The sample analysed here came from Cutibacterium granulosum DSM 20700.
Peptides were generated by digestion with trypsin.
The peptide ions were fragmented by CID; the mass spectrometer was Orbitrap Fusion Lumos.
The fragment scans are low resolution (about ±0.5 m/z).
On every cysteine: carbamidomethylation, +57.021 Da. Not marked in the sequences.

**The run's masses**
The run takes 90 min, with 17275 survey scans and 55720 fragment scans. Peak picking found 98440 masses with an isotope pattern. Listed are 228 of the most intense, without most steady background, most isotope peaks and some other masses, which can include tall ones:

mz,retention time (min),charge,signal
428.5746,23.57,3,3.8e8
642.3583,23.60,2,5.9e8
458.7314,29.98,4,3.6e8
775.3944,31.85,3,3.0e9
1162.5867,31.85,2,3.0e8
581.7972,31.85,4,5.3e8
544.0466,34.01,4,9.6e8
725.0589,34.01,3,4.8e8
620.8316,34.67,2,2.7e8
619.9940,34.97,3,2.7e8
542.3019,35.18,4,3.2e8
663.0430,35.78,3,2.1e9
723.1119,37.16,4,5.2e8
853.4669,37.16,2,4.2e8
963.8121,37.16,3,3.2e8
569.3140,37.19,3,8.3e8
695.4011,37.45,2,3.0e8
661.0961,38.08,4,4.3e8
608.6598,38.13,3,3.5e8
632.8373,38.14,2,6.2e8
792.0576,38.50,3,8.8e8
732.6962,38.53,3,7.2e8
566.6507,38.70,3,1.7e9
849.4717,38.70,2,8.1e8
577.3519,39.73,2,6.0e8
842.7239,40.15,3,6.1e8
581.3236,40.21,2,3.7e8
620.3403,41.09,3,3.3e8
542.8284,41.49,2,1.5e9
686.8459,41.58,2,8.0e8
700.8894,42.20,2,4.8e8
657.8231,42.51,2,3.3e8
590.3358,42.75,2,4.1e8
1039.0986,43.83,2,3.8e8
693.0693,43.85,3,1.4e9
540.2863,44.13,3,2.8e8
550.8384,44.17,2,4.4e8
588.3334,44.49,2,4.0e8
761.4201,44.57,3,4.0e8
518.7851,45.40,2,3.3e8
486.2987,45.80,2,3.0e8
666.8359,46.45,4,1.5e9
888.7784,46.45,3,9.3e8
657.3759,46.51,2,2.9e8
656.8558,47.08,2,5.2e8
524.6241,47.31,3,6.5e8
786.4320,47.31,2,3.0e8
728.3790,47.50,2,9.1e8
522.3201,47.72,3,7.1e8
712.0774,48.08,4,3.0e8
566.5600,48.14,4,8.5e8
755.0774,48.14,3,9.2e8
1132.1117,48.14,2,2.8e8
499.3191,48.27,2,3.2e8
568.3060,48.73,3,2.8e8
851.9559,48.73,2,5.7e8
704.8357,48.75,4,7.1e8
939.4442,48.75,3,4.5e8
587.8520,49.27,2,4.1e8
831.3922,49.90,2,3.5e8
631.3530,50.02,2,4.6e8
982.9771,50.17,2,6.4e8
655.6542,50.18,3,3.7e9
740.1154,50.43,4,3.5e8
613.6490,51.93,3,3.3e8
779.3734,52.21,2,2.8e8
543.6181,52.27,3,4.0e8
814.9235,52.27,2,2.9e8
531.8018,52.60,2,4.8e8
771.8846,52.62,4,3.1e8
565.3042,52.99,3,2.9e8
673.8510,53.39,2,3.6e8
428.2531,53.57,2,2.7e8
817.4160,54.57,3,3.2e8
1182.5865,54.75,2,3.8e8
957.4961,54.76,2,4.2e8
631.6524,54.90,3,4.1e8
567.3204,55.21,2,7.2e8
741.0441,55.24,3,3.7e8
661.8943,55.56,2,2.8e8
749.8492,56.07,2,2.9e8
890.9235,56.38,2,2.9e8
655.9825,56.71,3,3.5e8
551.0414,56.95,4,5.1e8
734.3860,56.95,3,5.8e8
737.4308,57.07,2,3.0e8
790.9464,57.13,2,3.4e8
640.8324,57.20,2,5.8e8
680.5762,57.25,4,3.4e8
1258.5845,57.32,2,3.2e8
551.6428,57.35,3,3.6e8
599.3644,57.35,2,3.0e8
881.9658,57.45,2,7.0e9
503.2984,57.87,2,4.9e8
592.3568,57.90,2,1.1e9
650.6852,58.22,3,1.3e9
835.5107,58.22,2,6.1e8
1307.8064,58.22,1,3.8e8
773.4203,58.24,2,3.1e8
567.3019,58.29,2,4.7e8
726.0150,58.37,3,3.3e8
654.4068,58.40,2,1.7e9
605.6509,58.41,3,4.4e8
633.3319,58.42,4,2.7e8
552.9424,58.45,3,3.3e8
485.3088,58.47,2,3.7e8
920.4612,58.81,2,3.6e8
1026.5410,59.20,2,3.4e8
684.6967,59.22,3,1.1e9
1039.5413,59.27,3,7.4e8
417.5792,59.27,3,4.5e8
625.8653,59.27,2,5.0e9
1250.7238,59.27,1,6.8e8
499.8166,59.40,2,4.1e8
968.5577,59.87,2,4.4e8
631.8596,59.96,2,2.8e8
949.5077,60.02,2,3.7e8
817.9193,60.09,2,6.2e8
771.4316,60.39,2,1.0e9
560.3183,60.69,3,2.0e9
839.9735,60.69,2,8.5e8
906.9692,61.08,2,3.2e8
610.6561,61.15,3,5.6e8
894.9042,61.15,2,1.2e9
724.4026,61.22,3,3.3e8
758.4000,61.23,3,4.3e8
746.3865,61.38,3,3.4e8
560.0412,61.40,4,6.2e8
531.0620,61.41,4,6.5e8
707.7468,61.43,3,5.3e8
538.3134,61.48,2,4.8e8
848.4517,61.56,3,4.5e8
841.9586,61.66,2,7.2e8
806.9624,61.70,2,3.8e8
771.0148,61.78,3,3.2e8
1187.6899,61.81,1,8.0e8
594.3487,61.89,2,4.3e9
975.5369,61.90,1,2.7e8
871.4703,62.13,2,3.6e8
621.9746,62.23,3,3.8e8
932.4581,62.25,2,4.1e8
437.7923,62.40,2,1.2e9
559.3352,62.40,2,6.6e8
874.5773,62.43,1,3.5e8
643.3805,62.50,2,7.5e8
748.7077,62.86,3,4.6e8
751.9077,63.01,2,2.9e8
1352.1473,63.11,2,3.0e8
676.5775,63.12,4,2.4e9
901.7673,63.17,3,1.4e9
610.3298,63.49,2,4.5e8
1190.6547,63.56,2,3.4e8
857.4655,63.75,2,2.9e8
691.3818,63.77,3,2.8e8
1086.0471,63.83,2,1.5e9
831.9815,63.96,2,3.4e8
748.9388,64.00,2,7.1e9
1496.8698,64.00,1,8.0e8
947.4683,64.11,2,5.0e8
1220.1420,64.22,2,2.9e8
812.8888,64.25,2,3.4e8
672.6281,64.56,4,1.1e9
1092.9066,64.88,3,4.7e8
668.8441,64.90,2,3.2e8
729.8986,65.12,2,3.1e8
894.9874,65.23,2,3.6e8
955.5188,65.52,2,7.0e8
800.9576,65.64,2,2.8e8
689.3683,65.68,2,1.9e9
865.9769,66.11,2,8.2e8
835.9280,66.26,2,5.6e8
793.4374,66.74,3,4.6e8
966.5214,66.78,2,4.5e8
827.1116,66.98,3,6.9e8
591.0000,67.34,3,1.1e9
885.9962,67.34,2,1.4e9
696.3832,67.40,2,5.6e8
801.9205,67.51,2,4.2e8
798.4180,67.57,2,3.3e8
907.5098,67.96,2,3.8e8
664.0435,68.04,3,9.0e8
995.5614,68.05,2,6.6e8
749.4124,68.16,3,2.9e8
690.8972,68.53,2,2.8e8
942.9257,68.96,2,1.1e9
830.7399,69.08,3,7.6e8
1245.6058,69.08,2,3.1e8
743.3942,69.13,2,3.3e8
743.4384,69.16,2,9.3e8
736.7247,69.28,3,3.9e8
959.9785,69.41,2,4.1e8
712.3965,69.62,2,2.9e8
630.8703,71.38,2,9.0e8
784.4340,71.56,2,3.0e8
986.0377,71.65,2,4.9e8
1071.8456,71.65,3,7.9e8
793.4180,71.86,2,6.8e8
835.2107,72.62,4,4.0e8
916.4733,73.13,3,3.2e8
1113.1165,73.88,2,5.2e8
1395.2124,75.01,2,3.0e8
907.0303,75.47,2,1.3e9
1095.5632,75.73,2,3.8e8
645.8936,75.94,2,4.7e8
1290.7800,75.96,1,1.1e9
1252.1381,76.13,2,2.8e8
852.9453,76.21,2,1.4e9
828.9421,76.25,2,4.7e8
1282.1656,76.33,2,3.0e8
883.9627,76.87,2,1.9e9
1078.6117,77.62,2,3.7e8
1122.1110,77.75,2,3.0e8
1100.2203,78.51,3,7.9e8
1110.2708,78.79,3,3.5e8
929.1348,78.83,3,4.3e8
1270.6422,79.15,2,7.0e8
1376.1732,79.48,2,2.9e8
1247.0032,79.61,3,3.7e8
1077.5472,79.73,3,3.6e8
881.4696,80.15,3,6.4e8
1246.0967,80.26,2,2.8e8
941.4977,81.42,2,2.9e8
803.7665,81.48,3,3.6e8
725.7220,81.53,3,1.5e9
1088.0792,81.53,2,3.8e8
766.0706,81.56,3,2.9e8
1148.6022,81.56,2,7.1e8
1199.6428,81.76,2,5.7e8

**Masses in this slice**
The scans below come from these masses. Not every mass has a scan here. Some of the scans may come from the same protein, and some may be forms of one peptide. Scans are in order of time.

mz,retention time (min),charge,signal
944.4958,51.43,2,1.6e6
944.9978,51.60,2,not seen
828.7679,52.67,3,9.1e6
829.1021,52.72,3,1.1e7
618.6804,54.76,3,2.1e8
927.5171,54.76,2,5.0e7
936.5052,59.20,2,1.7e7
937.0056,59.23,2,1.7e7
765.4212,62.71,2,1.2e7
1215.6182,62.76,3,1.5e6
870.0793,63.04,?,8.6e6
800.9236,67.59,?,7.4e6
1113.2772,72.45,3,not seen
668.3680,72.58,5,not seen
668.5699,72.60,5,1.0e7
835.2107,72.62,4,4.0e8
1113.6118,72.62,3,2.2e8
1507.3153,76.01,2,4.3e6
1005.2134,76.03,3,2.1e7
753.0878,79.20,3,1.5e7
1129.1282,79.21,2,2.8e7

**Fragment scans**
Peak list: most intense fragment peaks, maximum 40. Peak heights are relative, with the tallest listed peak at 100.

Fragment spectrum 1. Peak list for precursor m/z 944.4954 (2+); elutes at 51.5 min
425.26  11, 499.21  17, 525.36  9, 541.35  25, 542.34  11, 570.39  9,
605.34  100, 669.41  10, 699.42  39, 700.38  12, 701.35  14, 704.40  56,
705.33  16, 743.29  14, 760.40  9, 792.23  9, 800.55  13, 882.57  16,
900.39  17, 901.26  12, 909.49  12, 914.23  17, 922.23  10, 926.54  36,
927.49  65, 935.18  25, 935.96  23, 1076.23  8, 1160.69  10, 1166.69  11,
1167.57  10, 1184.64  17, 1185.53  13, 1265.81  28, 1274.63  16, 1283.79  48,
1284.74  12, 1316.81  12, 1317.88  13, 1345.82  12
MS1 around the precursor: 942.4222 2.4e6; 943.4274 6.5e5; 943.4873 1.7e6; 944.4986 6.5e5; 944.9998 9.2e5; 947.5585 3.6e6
Marked peaks:
605.34	y(5)+
704.40	y(6)+ +V
1160.69	y(10)+
1274.63	y(12)+ +GG
1345.82	y(13)+ +A
1184.64	b(12)+
1283.79	b(13)+ +V
525.36	b(5)-H2O+
1166.69	b(12)-H2O+
1265.81	b(13)-H2O+
705.33	y(6)+ 13C
1167.57	b(12)-H2O+ 13C
1185.53	b(12)+ 13C
1284.74	b(13)+ 13C
Peptide candidates:
1. LTSQIAGGTELIVPM(+15.99)GER (prob. 90%)
Source protein: Folate-binding protein YgfZ (H641_05525, U1GEU1)

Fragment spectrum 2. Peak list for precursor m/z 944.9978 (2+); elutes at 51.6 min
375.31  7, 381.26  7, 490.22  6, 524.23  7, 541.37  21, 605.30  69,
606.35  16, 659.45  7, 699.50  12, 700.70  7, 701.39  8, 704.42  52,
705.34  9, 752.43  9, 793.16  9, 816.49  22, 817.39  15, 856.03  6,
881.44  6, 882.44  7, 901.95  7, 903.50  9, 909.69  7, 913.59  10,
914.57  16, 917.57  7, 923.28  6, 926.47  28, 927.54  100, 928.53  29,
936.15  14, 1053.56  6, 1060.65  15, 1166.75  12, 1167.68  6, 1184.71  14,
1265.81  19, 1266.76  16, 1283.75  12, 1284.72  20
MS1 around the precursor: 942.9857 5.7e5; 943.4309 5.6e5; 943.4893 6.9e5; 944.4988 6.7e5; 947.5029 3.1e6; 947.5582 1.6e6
Marked peaks:
605.30	y(5)+
704.42	y(6)+ +V
1184.71	b(12)+
1283.75	b(13)+ +V
490.22	y(4)-H2O+
913.59	y(8)-NH3+
1053.56	b(11)-H2O+
1166.75	b(12)-H2O+
1265.81	b(13)-H2O+
606.35	y(5)+ 13C
705.34	y(6)+ 13C
Peptide candidates:
1. LTSQIAGGTELIVPM(+15.99)GER isolated at M+1 (prob. 60%)
2. none of these (prob. 40%)
Source protein: Folate-binding protein YgfZ (H641_05525, U1GEU1), if the peptide is right

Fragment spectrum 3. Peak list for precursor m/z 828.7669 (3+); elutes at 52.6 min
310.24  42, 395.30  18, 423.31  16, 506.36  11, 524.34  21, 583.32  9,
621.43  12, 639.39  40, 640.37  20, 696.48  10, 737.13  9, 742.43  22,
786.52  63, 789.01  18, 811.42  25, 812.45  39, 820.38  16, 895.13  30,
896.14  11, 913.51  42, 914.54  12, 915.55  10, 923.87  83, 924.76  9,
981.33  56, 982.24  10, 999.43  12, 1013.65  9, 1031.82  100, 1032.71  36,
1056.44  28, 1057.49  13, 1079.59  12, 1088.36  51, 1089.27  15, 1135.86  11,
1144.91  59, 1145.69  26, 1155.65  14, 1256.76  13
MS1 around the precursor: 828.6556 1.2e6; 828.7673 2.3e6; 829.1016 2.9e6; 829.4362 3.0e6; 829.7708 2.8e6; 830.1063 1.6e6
Marked peaks:
742.43	y(6)+
913.51	y(8)+ +GN
789.01	y(15)++
895.13	y(17)++ +PD
923.87	y(18)++ +G
981.33	y(19)++ +D
1031.82	y(20)++ +T
1088.36	y(21)++ +L
1144.91	y(22)++ +L
310.24	b(3)+ +PVL
423.31	b(4)+ +L
524.34	b(5)+ +T
639.39	b(6)+ +D
696.48	b(7)+ +G
737.13	b(15)++
786.52	b(16)++ +V
1155.65	b(23)++
506.36	b(5)-H2O+
621.43	b(6)-H2O+
395.30	a(4)+
640.37	b(6)+ 13C
914.54	y(8)+ 13C
Peptide candidates:
1. PVLLTDGPDAGLVSHVGNPNVEQR (prob. 90%)
Source protein: Folate-binding protein YgfZ (H641_05525, U1GEU1)

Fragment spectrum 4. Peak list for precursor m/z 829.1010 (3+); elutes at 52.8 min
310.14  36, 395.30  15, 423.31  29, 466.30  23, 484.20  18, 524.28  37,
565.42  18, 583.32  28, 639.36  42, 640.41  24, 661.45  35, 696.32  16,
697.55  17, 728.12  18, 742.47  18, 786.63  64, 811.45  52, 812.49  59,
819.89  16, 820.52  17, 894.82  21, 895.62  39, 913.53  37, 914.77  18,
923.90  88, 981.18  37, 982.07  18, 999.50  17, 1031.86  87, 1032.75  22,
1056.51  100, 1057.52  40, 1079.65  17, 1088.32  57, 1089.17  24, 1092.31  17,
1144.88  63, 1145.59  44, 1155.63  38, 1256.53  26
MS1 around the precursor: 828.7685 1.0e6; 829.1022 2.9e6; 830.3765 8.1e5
Marked peaks:
742.47	y(6)+
913.53	y(8)+ +GN
894.82	y(17)++
923.90	y(18)++ +G
981.18	y(19)++ +D
1031.86	y(20)++ +T
1088.32	y(21)++ +L
1144.88	y(22)++ +L
310.14	b(3)+ +PVL
423.31	b(4)+ +L
524.28	b(5)+ +T
639.36	b(6)+ +D
696.32	b(7)+ +G
786.63	b(16)++
1155.63	b(23)++
728.12	b(15)-H2O++
395.30	a(4)+
Peptide candidates:
1. PVLLTDGPDAGLVSHVGNPNVEQR isolated at M+1 (prob. 80%)
2. PVLLTDGPDAGLVSHVGN(+0.98)PNVEQR (prob. 5%)
Source protein: Folate-binding protein YgfZ (H641_05525, U1GEU1)

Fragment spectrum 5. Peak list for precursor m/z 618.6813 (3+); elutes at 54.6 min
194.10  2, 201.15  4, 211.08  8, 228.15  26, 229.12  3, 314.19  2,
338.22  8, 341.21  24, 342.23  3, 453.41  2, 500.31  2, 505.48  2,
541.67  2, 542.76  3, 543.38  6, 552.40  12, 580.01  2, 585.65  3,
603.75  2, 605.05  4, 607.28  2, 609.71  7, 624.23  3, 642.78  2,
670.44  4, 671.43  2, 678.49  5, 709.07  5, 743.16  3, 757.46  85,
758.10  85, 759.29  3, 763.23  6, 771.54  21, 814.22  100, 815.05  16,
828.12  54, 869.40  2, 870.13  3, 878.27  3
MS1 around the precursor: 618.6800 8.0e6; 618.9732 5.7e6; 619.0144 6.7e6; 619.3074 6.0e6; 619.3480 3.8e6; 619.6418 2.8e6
Marked peaks:
709.07	y(13)++
757.46	y(14)++ +P
814.22	y(15)++ +L
878.27	y(16)++ +Q
228.15	b(2)+ +VQ
341.21	b(3)+ +L
678.49	b(13)++
211.08	b(2)-NH3+
Peptide candidates:
1. VQLPGLFTAEAVERPAR (prob. 90%)
Source protein: DNA-binding protein HU (H641_07015, U1EWB4)

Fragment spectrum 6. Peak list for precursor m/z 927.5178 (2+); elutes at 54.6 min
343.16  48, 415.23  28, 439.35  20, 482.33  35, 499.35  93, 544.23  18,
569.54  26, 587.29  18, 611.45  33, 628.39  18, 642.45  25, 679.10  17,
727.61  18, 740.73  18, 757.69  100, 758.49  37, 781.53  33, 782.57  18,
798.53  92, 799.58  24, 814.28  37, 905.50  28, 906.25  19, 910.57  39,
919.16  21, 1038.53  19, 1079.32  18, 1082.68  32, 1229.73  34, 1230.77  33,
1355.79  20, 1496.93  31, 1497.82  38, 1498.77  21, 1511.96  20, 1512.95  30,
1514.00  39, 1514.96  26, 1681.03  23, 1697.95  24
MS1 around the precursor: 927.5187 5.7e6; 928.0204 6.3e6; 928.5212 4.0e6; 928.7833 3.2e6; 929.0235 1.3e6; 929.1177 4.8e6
Marked peaks:
343.16	y(3)+ +PAR
499.35	y(4)+ +R
628.39	y(5)+ +E
727.61	y(6)+ +V
798.53	y(7)+ +A
1514.00	y(14)+
757.69	y(14)++
814.28	y(15)++ +L
1355.79	b(13)+
1511.96	b(14)+ +R
482.33	y(4)-NH3+
1038.53	b(10)-H2O+
910.57	b(9)-NH3+ or y(8)-NH3+
799.58	y(7)+ 13C
1514.96	y(14)+ 13C
Peptide candidates:
1. VQLPGLFTAEAVERPAR (prob. 90%)
Source protein: DNA-binding protein HU (H641_07015, U1EWB4)

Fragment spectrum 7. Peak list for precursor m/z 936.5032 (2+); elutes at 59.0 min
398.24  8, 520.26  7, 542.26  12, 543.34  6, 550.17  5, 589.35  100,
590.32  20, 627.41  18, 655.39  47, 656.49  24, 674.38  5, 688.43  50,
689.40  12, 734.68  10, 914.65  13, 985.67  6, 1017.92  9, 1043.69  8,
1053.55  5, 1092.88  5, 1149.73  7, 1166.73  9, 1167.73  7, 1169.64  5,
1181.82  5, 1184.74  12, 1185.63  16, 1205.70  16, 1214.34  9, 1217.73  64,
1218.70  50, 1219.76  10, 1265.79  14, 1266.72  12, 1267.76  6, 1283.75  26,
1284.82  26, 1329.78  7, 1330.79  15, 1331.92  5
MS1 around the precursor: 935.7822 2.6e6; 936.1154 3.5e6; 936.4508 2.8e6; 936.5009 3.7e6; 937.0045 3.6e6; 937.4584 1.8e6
Relative to scan 1, the neutral mass is about 15.98 Da lighter. Recurring here: that scan's b(12)+ and b(13)+. Shifted by that mass: scan 1's y(5)+ to 589.35, y(6)+ to 688.43, y(13)+ to 1329.78.
Marked peaks:
589.35	y(5)+
688.43	y(6)+ +V
914.65	y(8)+ +LI
1329.78	y(13)+
543.34	b(5)+
1184.74	b(12)+
1283.75	b(13)+ +V
1053.55	b(11)-H2O+
1166.73	b(12)-H2O+
1265.79	b(13)-H2O+
590.32	y(5)+ 13C
689.40	y(6)+ 13C
Peptide candidates:
1. LTSQIAGGTELIVPMGER (prob. 90%)
Source protein: Folate-binding protein YgfZ (H641_05525, U1GEU1)

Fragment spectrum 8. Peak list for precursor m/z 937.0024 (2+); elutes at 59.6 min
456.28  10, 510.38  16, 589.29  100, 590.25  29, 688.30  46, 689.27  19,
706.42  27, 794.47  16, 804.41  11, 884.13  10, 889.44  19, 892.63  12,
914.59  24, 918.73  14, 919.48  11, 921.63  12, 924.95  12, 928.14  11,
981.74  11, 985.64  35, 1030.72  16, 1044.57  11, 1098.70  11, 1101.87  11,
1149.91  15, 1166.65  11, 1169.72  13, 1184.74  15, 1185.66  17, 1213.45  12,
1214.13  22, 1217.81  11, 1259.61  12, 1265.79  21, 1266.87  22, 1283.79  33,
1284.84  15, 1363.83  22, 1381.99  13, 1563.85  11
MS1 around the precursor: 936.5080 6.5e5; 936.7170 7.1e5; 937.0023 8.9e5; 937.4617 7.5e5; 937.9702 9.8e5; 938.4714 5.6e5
Marked peaks:
589.29	y(5)+
688.30	y(6)+ +V
914.59	y(8)+ +LI
1184.74	b(12)+
1283.79	b(13)+ +V
1166.65	b(12)-H2O+
1265.79	b(13)-H2O+
1363.83	b(14)-NH3+
590.25	y(5)+ 13C
689.27	y(6)+ 13C
1284.84	b(13)+ 13C
Peptide candidates:
1. LTSQIAGGTELIVPMGER isolated at M+1 (prob. 60%)
2. none of these (prob. 40%)
Source protein: Folate-binding protein YgfZ (H641_05525, U1GEU1), if the peptide is right

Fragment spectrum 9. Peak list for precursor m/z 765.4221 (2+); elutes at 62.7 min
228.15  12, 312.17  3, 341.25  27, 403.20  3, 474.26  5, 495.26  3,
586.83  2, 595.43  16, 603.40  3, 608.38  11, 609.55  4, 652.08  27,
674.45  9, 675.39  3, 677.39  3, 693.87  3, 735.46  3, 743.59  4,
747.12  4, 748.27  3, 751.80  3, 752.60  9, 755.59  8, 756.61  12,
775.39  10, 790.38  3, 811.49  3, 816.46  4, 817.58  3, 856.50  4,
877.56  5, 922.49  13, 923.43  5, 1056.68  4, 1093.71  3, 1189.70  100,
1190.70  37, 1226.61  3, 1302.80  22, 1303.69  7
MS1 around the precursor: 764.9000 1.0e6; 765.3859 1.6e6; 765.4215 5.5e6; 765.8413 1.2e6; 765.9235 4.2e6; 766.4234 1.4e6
Against scan 6, this peptide measures about 324.19 Da lighter. Moved by the same mass, divided by the ion's charge: scan 6's y(6)+ to 403.20 (y(3)+ here), y(7)+ to 474.26 (y(4)+ here), y(14)+ to 1189.70 (y(11)+ here), y(14)++ to 595.43 (y(11)++ here), y(15)++ to 652.08 (y(12)++ here).
Marked peaks:
403.20	y(3)+ +VER
474.26	y(4)+ +A
603.40	y(5)+ +E
674.45	y(6)+ +A
775.39	y(7)+ +T
922.49	y(8)+ +F
1189.70	y(11)+ +PGL
595.43	y(11)++
1302.80	y(12)+ +L
652.08	y(12)++
228.15	b(2)+ +VQ
341.25	b(3)+ +L
495.26	b(5)+ +PG
608.38	b(6)+ +L
755.59	b(7)+ +F
856.50	b(8)+ +T
1056.68	b(10)+ +AE
1226.61	b(12)+ +AV
756.61	precursor-H2O++
609.55	b(6)+ 13C
675.39	y(6)+ 13C
923.43	y(8)+ 13C
1190.70	y(11)+ 13C
1303.69	y(12)+ 13C
Peptide candidates:
1. VQLPGLFTAEAVER (prob. 99%)
Source protein: DNA-binding protein HU (H641_07015, U1EWB4)

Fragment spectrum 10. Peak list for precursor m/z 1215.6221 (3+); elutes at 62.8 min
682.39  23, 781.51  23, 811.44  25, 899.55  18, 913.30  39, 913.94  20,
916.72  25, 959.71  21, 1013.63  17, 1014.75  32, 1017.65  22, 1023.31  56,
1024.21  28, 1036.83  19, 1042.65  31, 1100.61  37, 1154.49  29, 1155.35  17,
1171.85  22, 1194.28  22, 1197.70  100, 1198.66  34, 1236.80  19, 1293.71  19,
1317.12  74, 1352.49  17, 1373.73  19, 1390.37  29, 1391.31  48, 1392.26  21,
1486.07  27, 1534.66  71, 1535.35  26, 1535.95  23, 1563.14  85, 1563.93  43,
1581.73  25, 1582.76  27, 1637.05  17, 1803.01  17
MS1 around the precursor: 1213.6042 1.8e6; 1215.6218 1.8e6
Marked peaks:
682.39	y(6)+
781.51	y(7)+ +V
1017.65	y(9)+ +HV
913.30	y(18)++
1014.75	y(20)++ +TT
1171.85	y(22)++ +WQ
1317.12	y(25)++ +GFS
1373.73	y(26)++ +L
1534.66	y(29)++ +PPQ
1563.14	y(30)++ +G
1637.05	y(31)++ +F
1154.49	y(33)+++ +TS
899.55	b(9)+
1236.80	b(24)++
Peptide candidates:
1. AITSFGPPQLGFSWQTTPALGGQQ(+0.98)GVHVVSGHEPR (prob. 30%)
2. AITSFGPPQLGFSWQTTPALGGQ(+0.98)QGVHVVSGHEPR (prob. 30%)
3. AITSFGPPQLGFSWQ(+0.98)TTPALGGQQGVHVVSGHEPR (prob. 20%)
4. none of these (prob. 20%)
Source protein: ABC transporter (H641_00614, U1GNW6), if the peptide is right

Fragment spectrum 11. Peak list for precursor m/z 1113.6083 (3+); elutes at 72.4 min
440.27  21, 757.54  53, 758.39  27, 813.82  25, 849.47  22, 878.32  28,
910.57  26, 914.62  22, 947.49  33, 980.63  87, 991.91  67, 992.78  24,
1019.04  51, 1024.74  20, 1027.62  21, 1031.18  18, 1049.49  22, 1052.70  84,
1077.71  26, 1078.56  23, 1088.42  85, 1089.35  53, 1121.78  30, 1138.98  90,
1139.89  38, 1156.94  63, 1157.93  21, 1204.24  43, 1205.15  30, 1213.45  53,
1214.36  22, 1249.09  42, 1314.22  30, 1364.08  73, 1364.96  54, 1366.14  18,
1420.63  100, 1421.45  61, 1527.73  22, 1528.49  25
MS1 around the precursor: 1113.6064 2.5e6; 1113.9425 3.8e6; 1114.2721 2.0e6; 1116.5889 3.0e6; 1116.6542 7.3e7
Compared with scan 5, the neutral mass is about 1484.78 Da heavier. The peaks in common include that scan's y(14)++, y(15)++ and y(16)++.
Marked peaks:
757.54	y(14)++
813.82	y(15)++ +L
878.32	y(16)++ +Q(+0.98)
991.91	y(18)++ +KV
1049.49	y(19)++ +D
1121.78	y(21)++ +SG
1156.94	y(22)++ +A
1213.45	y(23)++ +L
1249.09	y(24)++ +A
1364.08	y(26)++ +TE
947.49	y(27)+++ +I
980.63	y(28)+++ +V
1527.73	y(29)++ +N
910.57	y(8)-NH3+
1420.63	y(27)++ or b(28)++
Peptide candidates:
1. ALTNVITEALASGDKVQ(+0.98)LPGLFTAEAVERPAR (prob. 80%)
2. none of these (prob. 20%)
Source protein: DNA-binding protein HU (H641_07015, U1EWB4), if the peptide is right

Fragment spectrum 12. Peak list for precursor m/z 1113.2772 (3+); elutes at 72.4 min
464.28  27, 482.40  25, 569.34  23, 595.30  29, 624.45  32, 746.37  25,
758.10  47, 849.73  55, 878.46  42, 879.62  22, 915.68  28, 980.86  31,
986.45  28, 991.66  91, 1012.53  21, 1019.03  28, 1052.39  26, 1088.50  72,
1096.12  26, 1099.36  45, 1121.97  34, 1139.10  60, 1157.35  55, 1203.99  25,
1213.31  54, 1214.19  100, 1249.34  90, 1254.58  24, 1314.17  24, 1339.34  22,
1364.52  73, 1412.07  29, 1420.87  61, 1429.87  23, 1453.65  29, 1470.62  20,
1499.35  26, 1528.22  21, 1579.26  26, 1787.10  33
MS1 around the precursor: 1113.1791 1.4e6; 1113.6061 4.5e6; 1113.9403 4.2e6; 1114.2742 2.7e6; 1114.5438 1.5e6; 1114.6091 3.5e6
Marked peaks:
464.28	y(8)++
1099.36	y(10)+ +TA
878.46	y(16)++
991.66	y(18)++ +KV
1213.31	y(23)++
595.30	b(6)-NH3+
482.40	b(5)-NH3+ or y(4)-NH3+
1412.07	b(28)-NH3++ or y(27)-NH3++
Peptide candidates:
1. ALTNVITEALASGDKVQLPGLFTAEAVERPAR (prob. 60%)
2. none of these (prob. 40%)
Source protein: DNA-binding protein HU (H641_07015, U1EWB4), if the peptide is right

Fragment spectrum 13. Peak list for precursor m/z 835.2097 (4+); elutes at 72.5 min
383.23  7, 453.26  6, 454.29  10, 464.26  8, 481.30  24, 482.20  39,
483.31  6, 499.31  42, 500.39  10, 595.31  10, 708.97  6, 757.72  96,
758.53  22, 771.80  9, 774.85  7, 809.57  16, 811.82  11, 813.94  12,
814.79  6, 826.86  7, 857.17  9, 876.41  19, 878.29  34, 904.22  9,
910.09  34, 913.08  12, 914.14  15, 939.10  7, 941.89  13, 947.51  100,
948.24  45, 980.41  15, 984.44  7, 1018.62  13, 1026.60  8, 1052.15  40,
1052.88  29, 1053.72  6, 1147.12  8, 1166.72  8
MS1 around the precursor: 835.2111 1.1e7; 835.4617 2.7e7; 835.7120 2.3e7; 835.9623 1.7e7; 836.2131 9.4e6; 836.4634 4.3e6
Relative to scan 5, the neutral mass is about 1483.79 Da heavier. Shared peaks include scan 5's y(13)++, y(14)++, y(15)++ and y(16)++.
Marked peaks:
464.26	y(8)++
708.97	y(13)++
757.72	y(14)++ +P
813.94	y(15)++ +L
878.29	y(16)++ +Q
771.80	y(22)+++
947.51	y(27)+++
1018.62	y(29)+++ +NV
1052.15	y(30)+++ +T
1026.60	b(10)+
913.08	b(18)++
383.23	b(4)-NH3+
595.31	b(6)-NH3+
1166.72	b(12)-H2O+
481.30	b(5)-H2O+ or y(4)-H2O+
482.20	b(5)-NH3+ or y(4)-NH3+
499.31	y(4)+ or b(5)+
980.41	y(28)+++ or y(9)-H2O+
Peptide candidates:
1. ALTNVITEALASGDKVQLPGLFTAEAVERPAR (prob. 90%)
Source protein: DNA-binding protein HU (H641_07015, U1EWB4)

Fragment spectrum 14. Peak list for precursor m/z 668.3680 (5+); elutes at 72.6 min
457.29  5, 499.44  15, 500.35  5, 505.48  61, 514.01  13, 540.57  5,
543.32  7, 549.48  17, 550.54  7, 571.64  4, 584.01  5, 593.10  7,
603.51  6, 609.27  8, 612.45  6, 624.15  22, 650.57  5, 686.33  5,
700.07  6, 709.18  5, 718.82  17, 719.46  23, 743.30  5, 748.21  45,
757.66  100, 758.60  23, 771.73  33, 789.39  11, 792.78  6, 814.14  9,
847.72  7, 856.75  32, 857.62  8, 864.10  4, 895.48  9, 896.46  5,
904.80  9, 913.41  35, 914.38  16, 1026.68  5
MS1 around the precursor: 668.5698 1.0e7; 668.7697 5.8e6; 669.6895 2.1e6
The same neutral mass as scan 13, in a different charge state and at about the same time. Shared peaks include that scan's b(10)+, y(13)++, y(14)++, y(15)++ and y(22)+++.
Marked peaks:
624.15	y(11)++
709.18	y(13)++ +GL
757.66	y(14)++ +P
814.14	y(15)++ +L
718.82	y(20)+++
748.21	y(21)+++ +S
771.73	y(22)+++ +A
612.45	b(6)+
1026.68	b(10)+
514.01	b(10)++
549.48	b(11)++ +A
792.78	b(16)++
856.75	b(17)++ +Q
895.48	b(9)-H2O+
499.44	y(4)+ or b(5)+
913.41	b(18)++ or b(9)+
896.46	b(9)-H2O+ 13C
Peptide candidates:
1. ALTNVITEALASGDKVQLPGLFTAEAVERPAR (prob. 90%)
Source protein: DNA-binding protein HU (H641_07015, U1EWB4)

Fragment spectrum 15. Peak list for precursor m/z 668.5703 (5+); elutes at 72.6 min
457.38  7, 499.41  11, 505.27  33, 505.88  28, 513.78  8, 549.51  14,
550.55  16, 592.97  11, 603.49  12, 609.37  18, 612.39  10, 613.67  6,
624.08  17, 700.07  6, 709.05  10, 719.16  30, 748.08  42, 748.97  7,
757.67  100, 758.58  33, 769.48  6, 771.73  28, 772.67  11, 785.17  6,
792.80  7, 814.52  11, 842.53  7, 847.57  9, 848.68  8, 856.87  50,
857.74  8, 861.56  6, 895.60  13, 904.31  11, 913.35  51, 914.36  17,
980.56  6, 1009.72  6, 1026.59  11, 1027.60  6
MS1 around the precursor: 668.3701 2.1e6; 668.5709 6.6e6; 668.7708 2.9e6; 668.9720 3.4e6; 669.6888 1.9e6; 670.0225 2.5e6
Marked peaks:
550.55	y(10)++
624.08	y(11)++ +F
709.05	y(13)++ +GL
757.67	y(14)++ +P
748.08	y(21)+++
771.73	y(22)+++ +A
612.39	b(6)+
842.53	b(8)+ +TE
1026.59	b(10)+ +AL
549.51	b(11)++ +A
592.97	b(12)++ +S
792.80	b(16)++
856.87	b(17)++ +Q
895.60	b(9)-H2O+
1009.72	b(10)-NH3+
847.57	b(17)-H2O++
499.41	y(4)+ or b(5)+
913.35	b(18)++ or b(9)+
1027.60	b(10)+ 13C
Peptide candidates:
1. ALTNVITEALASGDKVQLPGLFTAEAVERPAR isolated at M+1 (prob. 85%)
2. none of these (prob. 15%)
Source protein: DNA-binding protein HU (H641_07015, U1EWB4)

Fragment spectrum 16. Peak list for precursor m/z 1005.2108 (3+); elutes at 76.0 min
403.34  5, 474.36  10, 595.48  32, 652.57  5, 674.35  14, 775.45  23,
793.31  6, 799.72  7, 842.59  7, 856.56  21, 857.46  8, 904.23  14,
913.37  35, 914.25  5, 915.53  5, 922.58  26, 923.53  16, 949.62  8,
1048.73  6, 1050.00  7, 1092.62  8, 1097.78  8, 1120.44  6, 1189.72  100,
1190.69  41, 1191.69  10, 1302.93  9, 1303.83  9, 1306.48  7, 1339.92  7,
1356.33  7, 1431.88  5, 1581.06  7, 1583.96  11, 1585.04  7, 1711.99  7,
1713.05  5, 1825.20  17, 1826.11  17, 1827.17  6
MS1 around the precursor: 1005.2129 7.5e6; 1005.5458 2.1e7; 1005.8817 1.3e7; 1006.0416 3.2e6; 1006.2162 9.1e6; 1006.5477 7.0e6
Against scan 9, the neutral mass is about 1483.78 Da heavier. The peaks in common include scan 9's y(3)+, y(4)+, y(6)+, y(7)+, y(8)+, y(11)+ and y(12)+. Moved by the same mass: scan 9's b(2)+ to 1711.99 (b(17)+ here), b(3)+ to 1825.20 (b(18)+ here).
Marked peaks:
403.34	y(3)+ +VER
474.36	y(4)+ +A
674.35	y(6)+ +AE
775.45	y(7)+ +T
922.58	y(8)+ +F
1092.62	y(10)+ +GL
1189.72	y(11)+ +P
1302.93	y(12)+ +L
915.53	y(17)++
842.59	b(8)+
1097.78	b(11)+ +ALA
1583.96	b(16)+
1711.99	b(17)+ +Q
856.56	b(17)++
1825.20	b(18)+ +L
913.37	b(18)++
1120.44	b(22)++
1306.48	b(26)++
595.48	b(6)-NH3+ or y(11)++
923.53	y(8)+ 13C
1190.69	y(11)+ 13C
1303.83	y(12)+ 13C
1585.04	b(16)+ 13C
1713.05	b(17)+ 13C
1826.11	b(18)+ 13C
Peptide candidates:
1. ALTNVITEALASGDKVQLPGLFTAEAVER (prob. 99%)
Source protein: DNA-binding protein HU (H641_07015, U1EWB4)

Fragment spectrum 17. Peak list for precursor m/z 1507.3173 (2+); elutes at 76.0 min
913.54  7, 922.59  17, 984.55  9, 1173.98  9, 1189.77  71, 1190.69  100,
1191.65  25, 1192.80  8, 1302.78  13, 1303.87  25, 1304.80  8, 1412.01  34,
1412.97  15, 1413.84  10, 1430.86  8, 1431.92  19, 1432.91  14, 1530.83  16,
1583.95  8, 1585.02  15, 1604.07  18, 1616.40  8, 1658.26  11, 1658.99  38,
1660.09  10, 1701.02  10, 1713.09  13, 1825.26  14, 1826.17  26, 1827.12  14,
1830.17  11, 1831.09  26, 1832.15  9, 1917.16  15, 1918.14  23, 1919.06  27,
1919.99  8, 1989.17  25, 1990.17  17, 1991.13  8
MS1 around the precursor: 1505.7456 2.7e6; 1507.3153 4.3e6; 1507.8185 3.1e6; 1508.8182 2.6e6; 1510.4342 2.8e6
Same neutral mass as scan 16, in a different charge state and at about the same time. The peaks in common include scan 16's b(16)+, b(18)+, y(8)+, y(11)+ and y(12)+.
Marked peaks:
922.59	y(8)+
1189.77	y(11)+ +PGL
1302.78	y(12)+ +L
1430.86	y(13)+ +Q
1830.17	y(17)+
1917.16	y(18)+ +S
913.54	b(9)+
1583.95	b(16)+
1825.26	b(18)+ +QL
Peptide candidates:
1. ALTNVITEALASGDKVQLPGLFTAEAVER (prob. 90%)
Source protein: DNA-binding protein HU (H641_07015, U1EWB4)

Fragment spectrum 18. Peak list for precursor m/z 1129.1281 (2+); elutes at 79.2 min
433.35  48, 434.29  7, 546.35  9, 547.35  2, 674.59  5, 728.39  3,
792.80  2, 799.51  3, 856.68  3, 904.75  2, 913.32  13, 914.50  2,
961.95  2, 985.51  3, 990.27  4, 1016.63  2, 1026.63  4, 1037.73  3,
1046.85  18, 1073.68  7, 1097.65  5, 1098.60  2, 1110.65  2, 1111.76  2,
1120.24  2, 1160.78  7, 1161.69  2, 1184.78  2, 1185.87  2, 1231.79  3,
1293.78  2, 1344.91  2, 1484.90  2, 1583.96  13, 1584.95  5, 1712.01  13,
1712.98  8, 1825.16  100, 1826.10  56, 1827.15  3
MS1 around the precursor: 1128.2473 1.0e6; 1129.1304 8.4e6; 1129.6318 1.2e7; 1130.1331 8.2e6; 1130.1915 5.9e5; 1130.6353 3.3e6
Compared with scan 16, the neutral mass is about 756.37 Da lighter. Shared peaks include that scan's b(11)+, b(16)+, b(17)+, b(17)++, b(18)+ and b(18)++. Shifted by that mass: scan 16's y(11)+ to 433.35 (y(4)+ here), y(12)+ to 546.35 (y(5)+ here).
Marked peaks:
433.35	y(4)+
546.35	y(5)+ +L
674.59	y(6)+ +Q
1016.63	y(9)+ +DKV
1073.68	y(10)+ +G
1160.78	y(11)+ +S
1231.79	y(12)+ +A
1026.63	b(10)+
1097.65	b(11)+ +A
1184.78	b(12)+ +S
1484.90	b(15)+ +GDK
1583.96	b(16)+ +V
1712.01	b(17)+ +Q
856.68	b(17)++
1825.16	b(18)+ +L
913.32	b(18)++
990.27	b(20)++ +PG
1046.85	b(21)++ +L
434.29	y(4)+ 13C
547.35	y(5)+ 13C
1098.60	b(11)+ 13C
1161.69	y(11)+ 13C
1185.87	b(12)+ 13C
1584.95	b(16)+ 13C
1712.98	b(17)+ 13C
1826.10	b(18)+ 13C
Peptide candidates:
1. ALTNVITEALASGDKVQLPGLF (prob. 99%)
Source protein: DNA-binding protein HU (H641_07015, U1EWB4)

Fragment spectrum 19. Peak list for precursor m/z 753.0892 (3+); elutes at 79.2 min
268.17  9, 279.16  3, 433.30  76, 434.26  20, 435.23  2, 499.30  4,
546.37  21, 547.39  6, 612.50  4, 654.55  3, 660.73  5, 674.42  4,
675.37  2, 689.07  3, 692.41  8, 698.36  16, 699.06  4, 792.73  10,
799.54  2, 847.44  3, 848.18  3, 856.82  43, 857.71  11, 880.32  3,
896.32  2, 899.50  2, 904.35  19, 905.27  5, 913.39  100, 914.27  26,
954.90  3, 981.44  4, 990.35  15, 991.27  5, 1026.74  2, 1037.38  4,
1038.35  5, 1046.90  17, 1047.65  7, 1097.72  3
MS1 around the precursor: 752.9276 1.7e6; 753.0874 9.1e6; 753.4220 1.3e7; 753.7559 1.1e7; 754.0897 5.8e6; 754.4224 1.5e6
The same neutral mass as scan 18, in a different charge state and at about the same time. Recurring here: scan 18's b(10)+, b(11)+, b(17)++, b(20)++, b(21)++, y(4)+, y(5)+ and y(6)+.
Marked peaks:
279.16	y(2)+ +LF
433.30	y(4)+ +PG
546.37	y(5)+ +L
674.42	y(6)+ +Q
880.32	y(17)++
499.30	b(5)+
1026.74	b(10)+
1097.72	b(11)+ +A
792.73	b(16)++
856.82	b(17)++ +Q
990.35	b(20)++ +LPG
1046.90	b(21)++ +L
268.17	b(3)-H2O+
904.35	b(18)-H2O++ or b(18)-NH3++
913.39	b(18)++ or b(9)+
434.26	y(4)+ 13C
547.39	y(5)+ 13C
675.37	y(6)+ 13C
Peptide candidates:
1. ALTNVITEALASGDKVQLPGLF (prob. 99%)
Source protein: DNA-binding protein HU (H641_07015, U1EWB4)

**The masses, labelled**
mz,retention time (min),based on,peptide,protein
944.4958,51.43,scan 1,LTSQIAGGTELIVPM(+15.99)GER,Folate-binding protein YgfZ (U1GEU1)
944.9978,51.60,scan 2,LTSQIAGGTELIVPM(+15.99)GER isolated at M+1 (uncertain),"Folate-binding protein YgfZ (U1GEU1), if the peptide is right"
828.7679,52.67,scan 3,PVLLTDGPDAGLVSHVGNPNVEQR,Folate-binding protein YgfZ (U1GEU1)
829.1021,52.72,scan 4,PVLLTDGPDAGLVSHVGNPNVEQR isolated at M+1 (uncertain),Folate-binding protein YgfZ (U1GEU1)
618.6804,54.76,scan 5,VQLPGLFTAEAVERPAR,DNA-binding protein HU (U1EWB4)
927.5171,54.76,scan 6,VQLPGLFTAEAVERPAR,DNA-binding protein HU (U1EWB4)
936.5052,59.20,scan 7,LTSQIAGGTELIVPMGER,Folate-binding protein YgfZ (U1GEU1)
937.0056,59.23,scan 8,LTSQIAGGTELIVPMGER isolated at M+1 (uncertain),"Folate-binding protein YgfZ (U1GEU1), if the peptide is right"
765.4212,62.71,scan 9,VQLPGLFTAEAVER,DNA-binding protein HU (U1EWB4)
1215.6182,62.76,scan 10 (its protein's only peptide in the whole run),AITSFGPPQLGFSWQTTPALGGQQ(+0.98)GVHVVSGHEPR (only a guess),"ABC transporter (U1GNW6), if the peptide is right (rests on one peptide)"
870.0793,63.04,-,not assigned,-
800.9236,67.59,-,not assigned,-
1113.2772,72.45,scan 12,ALTNVITEALASGDKVQLPGLFTAEAVERPAR (uncertain),"DNA-binding protein HU (U1EWB4), if the peptide is right"
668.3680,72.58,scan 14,ALTNVITEALASGDKVQLPGLFTAEAVERPAR,DNA-binding protein HU (U1EWB4)
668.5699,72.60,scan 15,ALTNVITEALASGDKVQLPGLFTAEAVERPAR isolated at M+1,DNA-binding protein HU (U1EWB4)
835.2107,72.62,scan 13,ALTNVITEALASGDKVQLPGLFTAEAVERPAR,DNA-binding protein HU (U1EWB4)
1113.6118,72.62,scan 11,ALTNVITEALASGDKVQ(+0.98)LPGLFTAEAVERPAR (uncertain),"DNA-binding protein HU (U1EWB4), if the peptide is right"
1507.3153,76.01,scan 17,ALTNVITEALASGDKVQLPGLFTAEAVER,DNA-binding protein HU (U1EWB4)
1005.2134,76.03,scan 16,ALTNVITEALASGDKVQLPGLFTAEAVER,DNA-binding protein HU (U1EWB4)
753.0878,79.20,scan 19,ALTNVITEALASGDKVQLPGLF,DNA-binding protein HU (U1EWB4)
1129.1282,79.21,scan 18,ALTNVITEALASGDKVQLPGLF,DNA-binding protein HU (U1EWB4)

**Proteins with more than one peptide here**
- Scans 1, 3, 4 and 7: 2 peptides of Folate-binding protein YgfZ (H641_05525, U1GEU1). These scans cover residues 2-25 and 147-164 of its 204 residues. Scans 2 and 8 may belong here too.
- Scans 5, 6, 9, 13, 14, 15, 16, 17, 18 and 19: 5 peptides of DNA-binding protein HU (H641_07015, U1EWB4). These scans cover residues 27-58 of its 91 residues. Scans 11 and 12 may belong here too.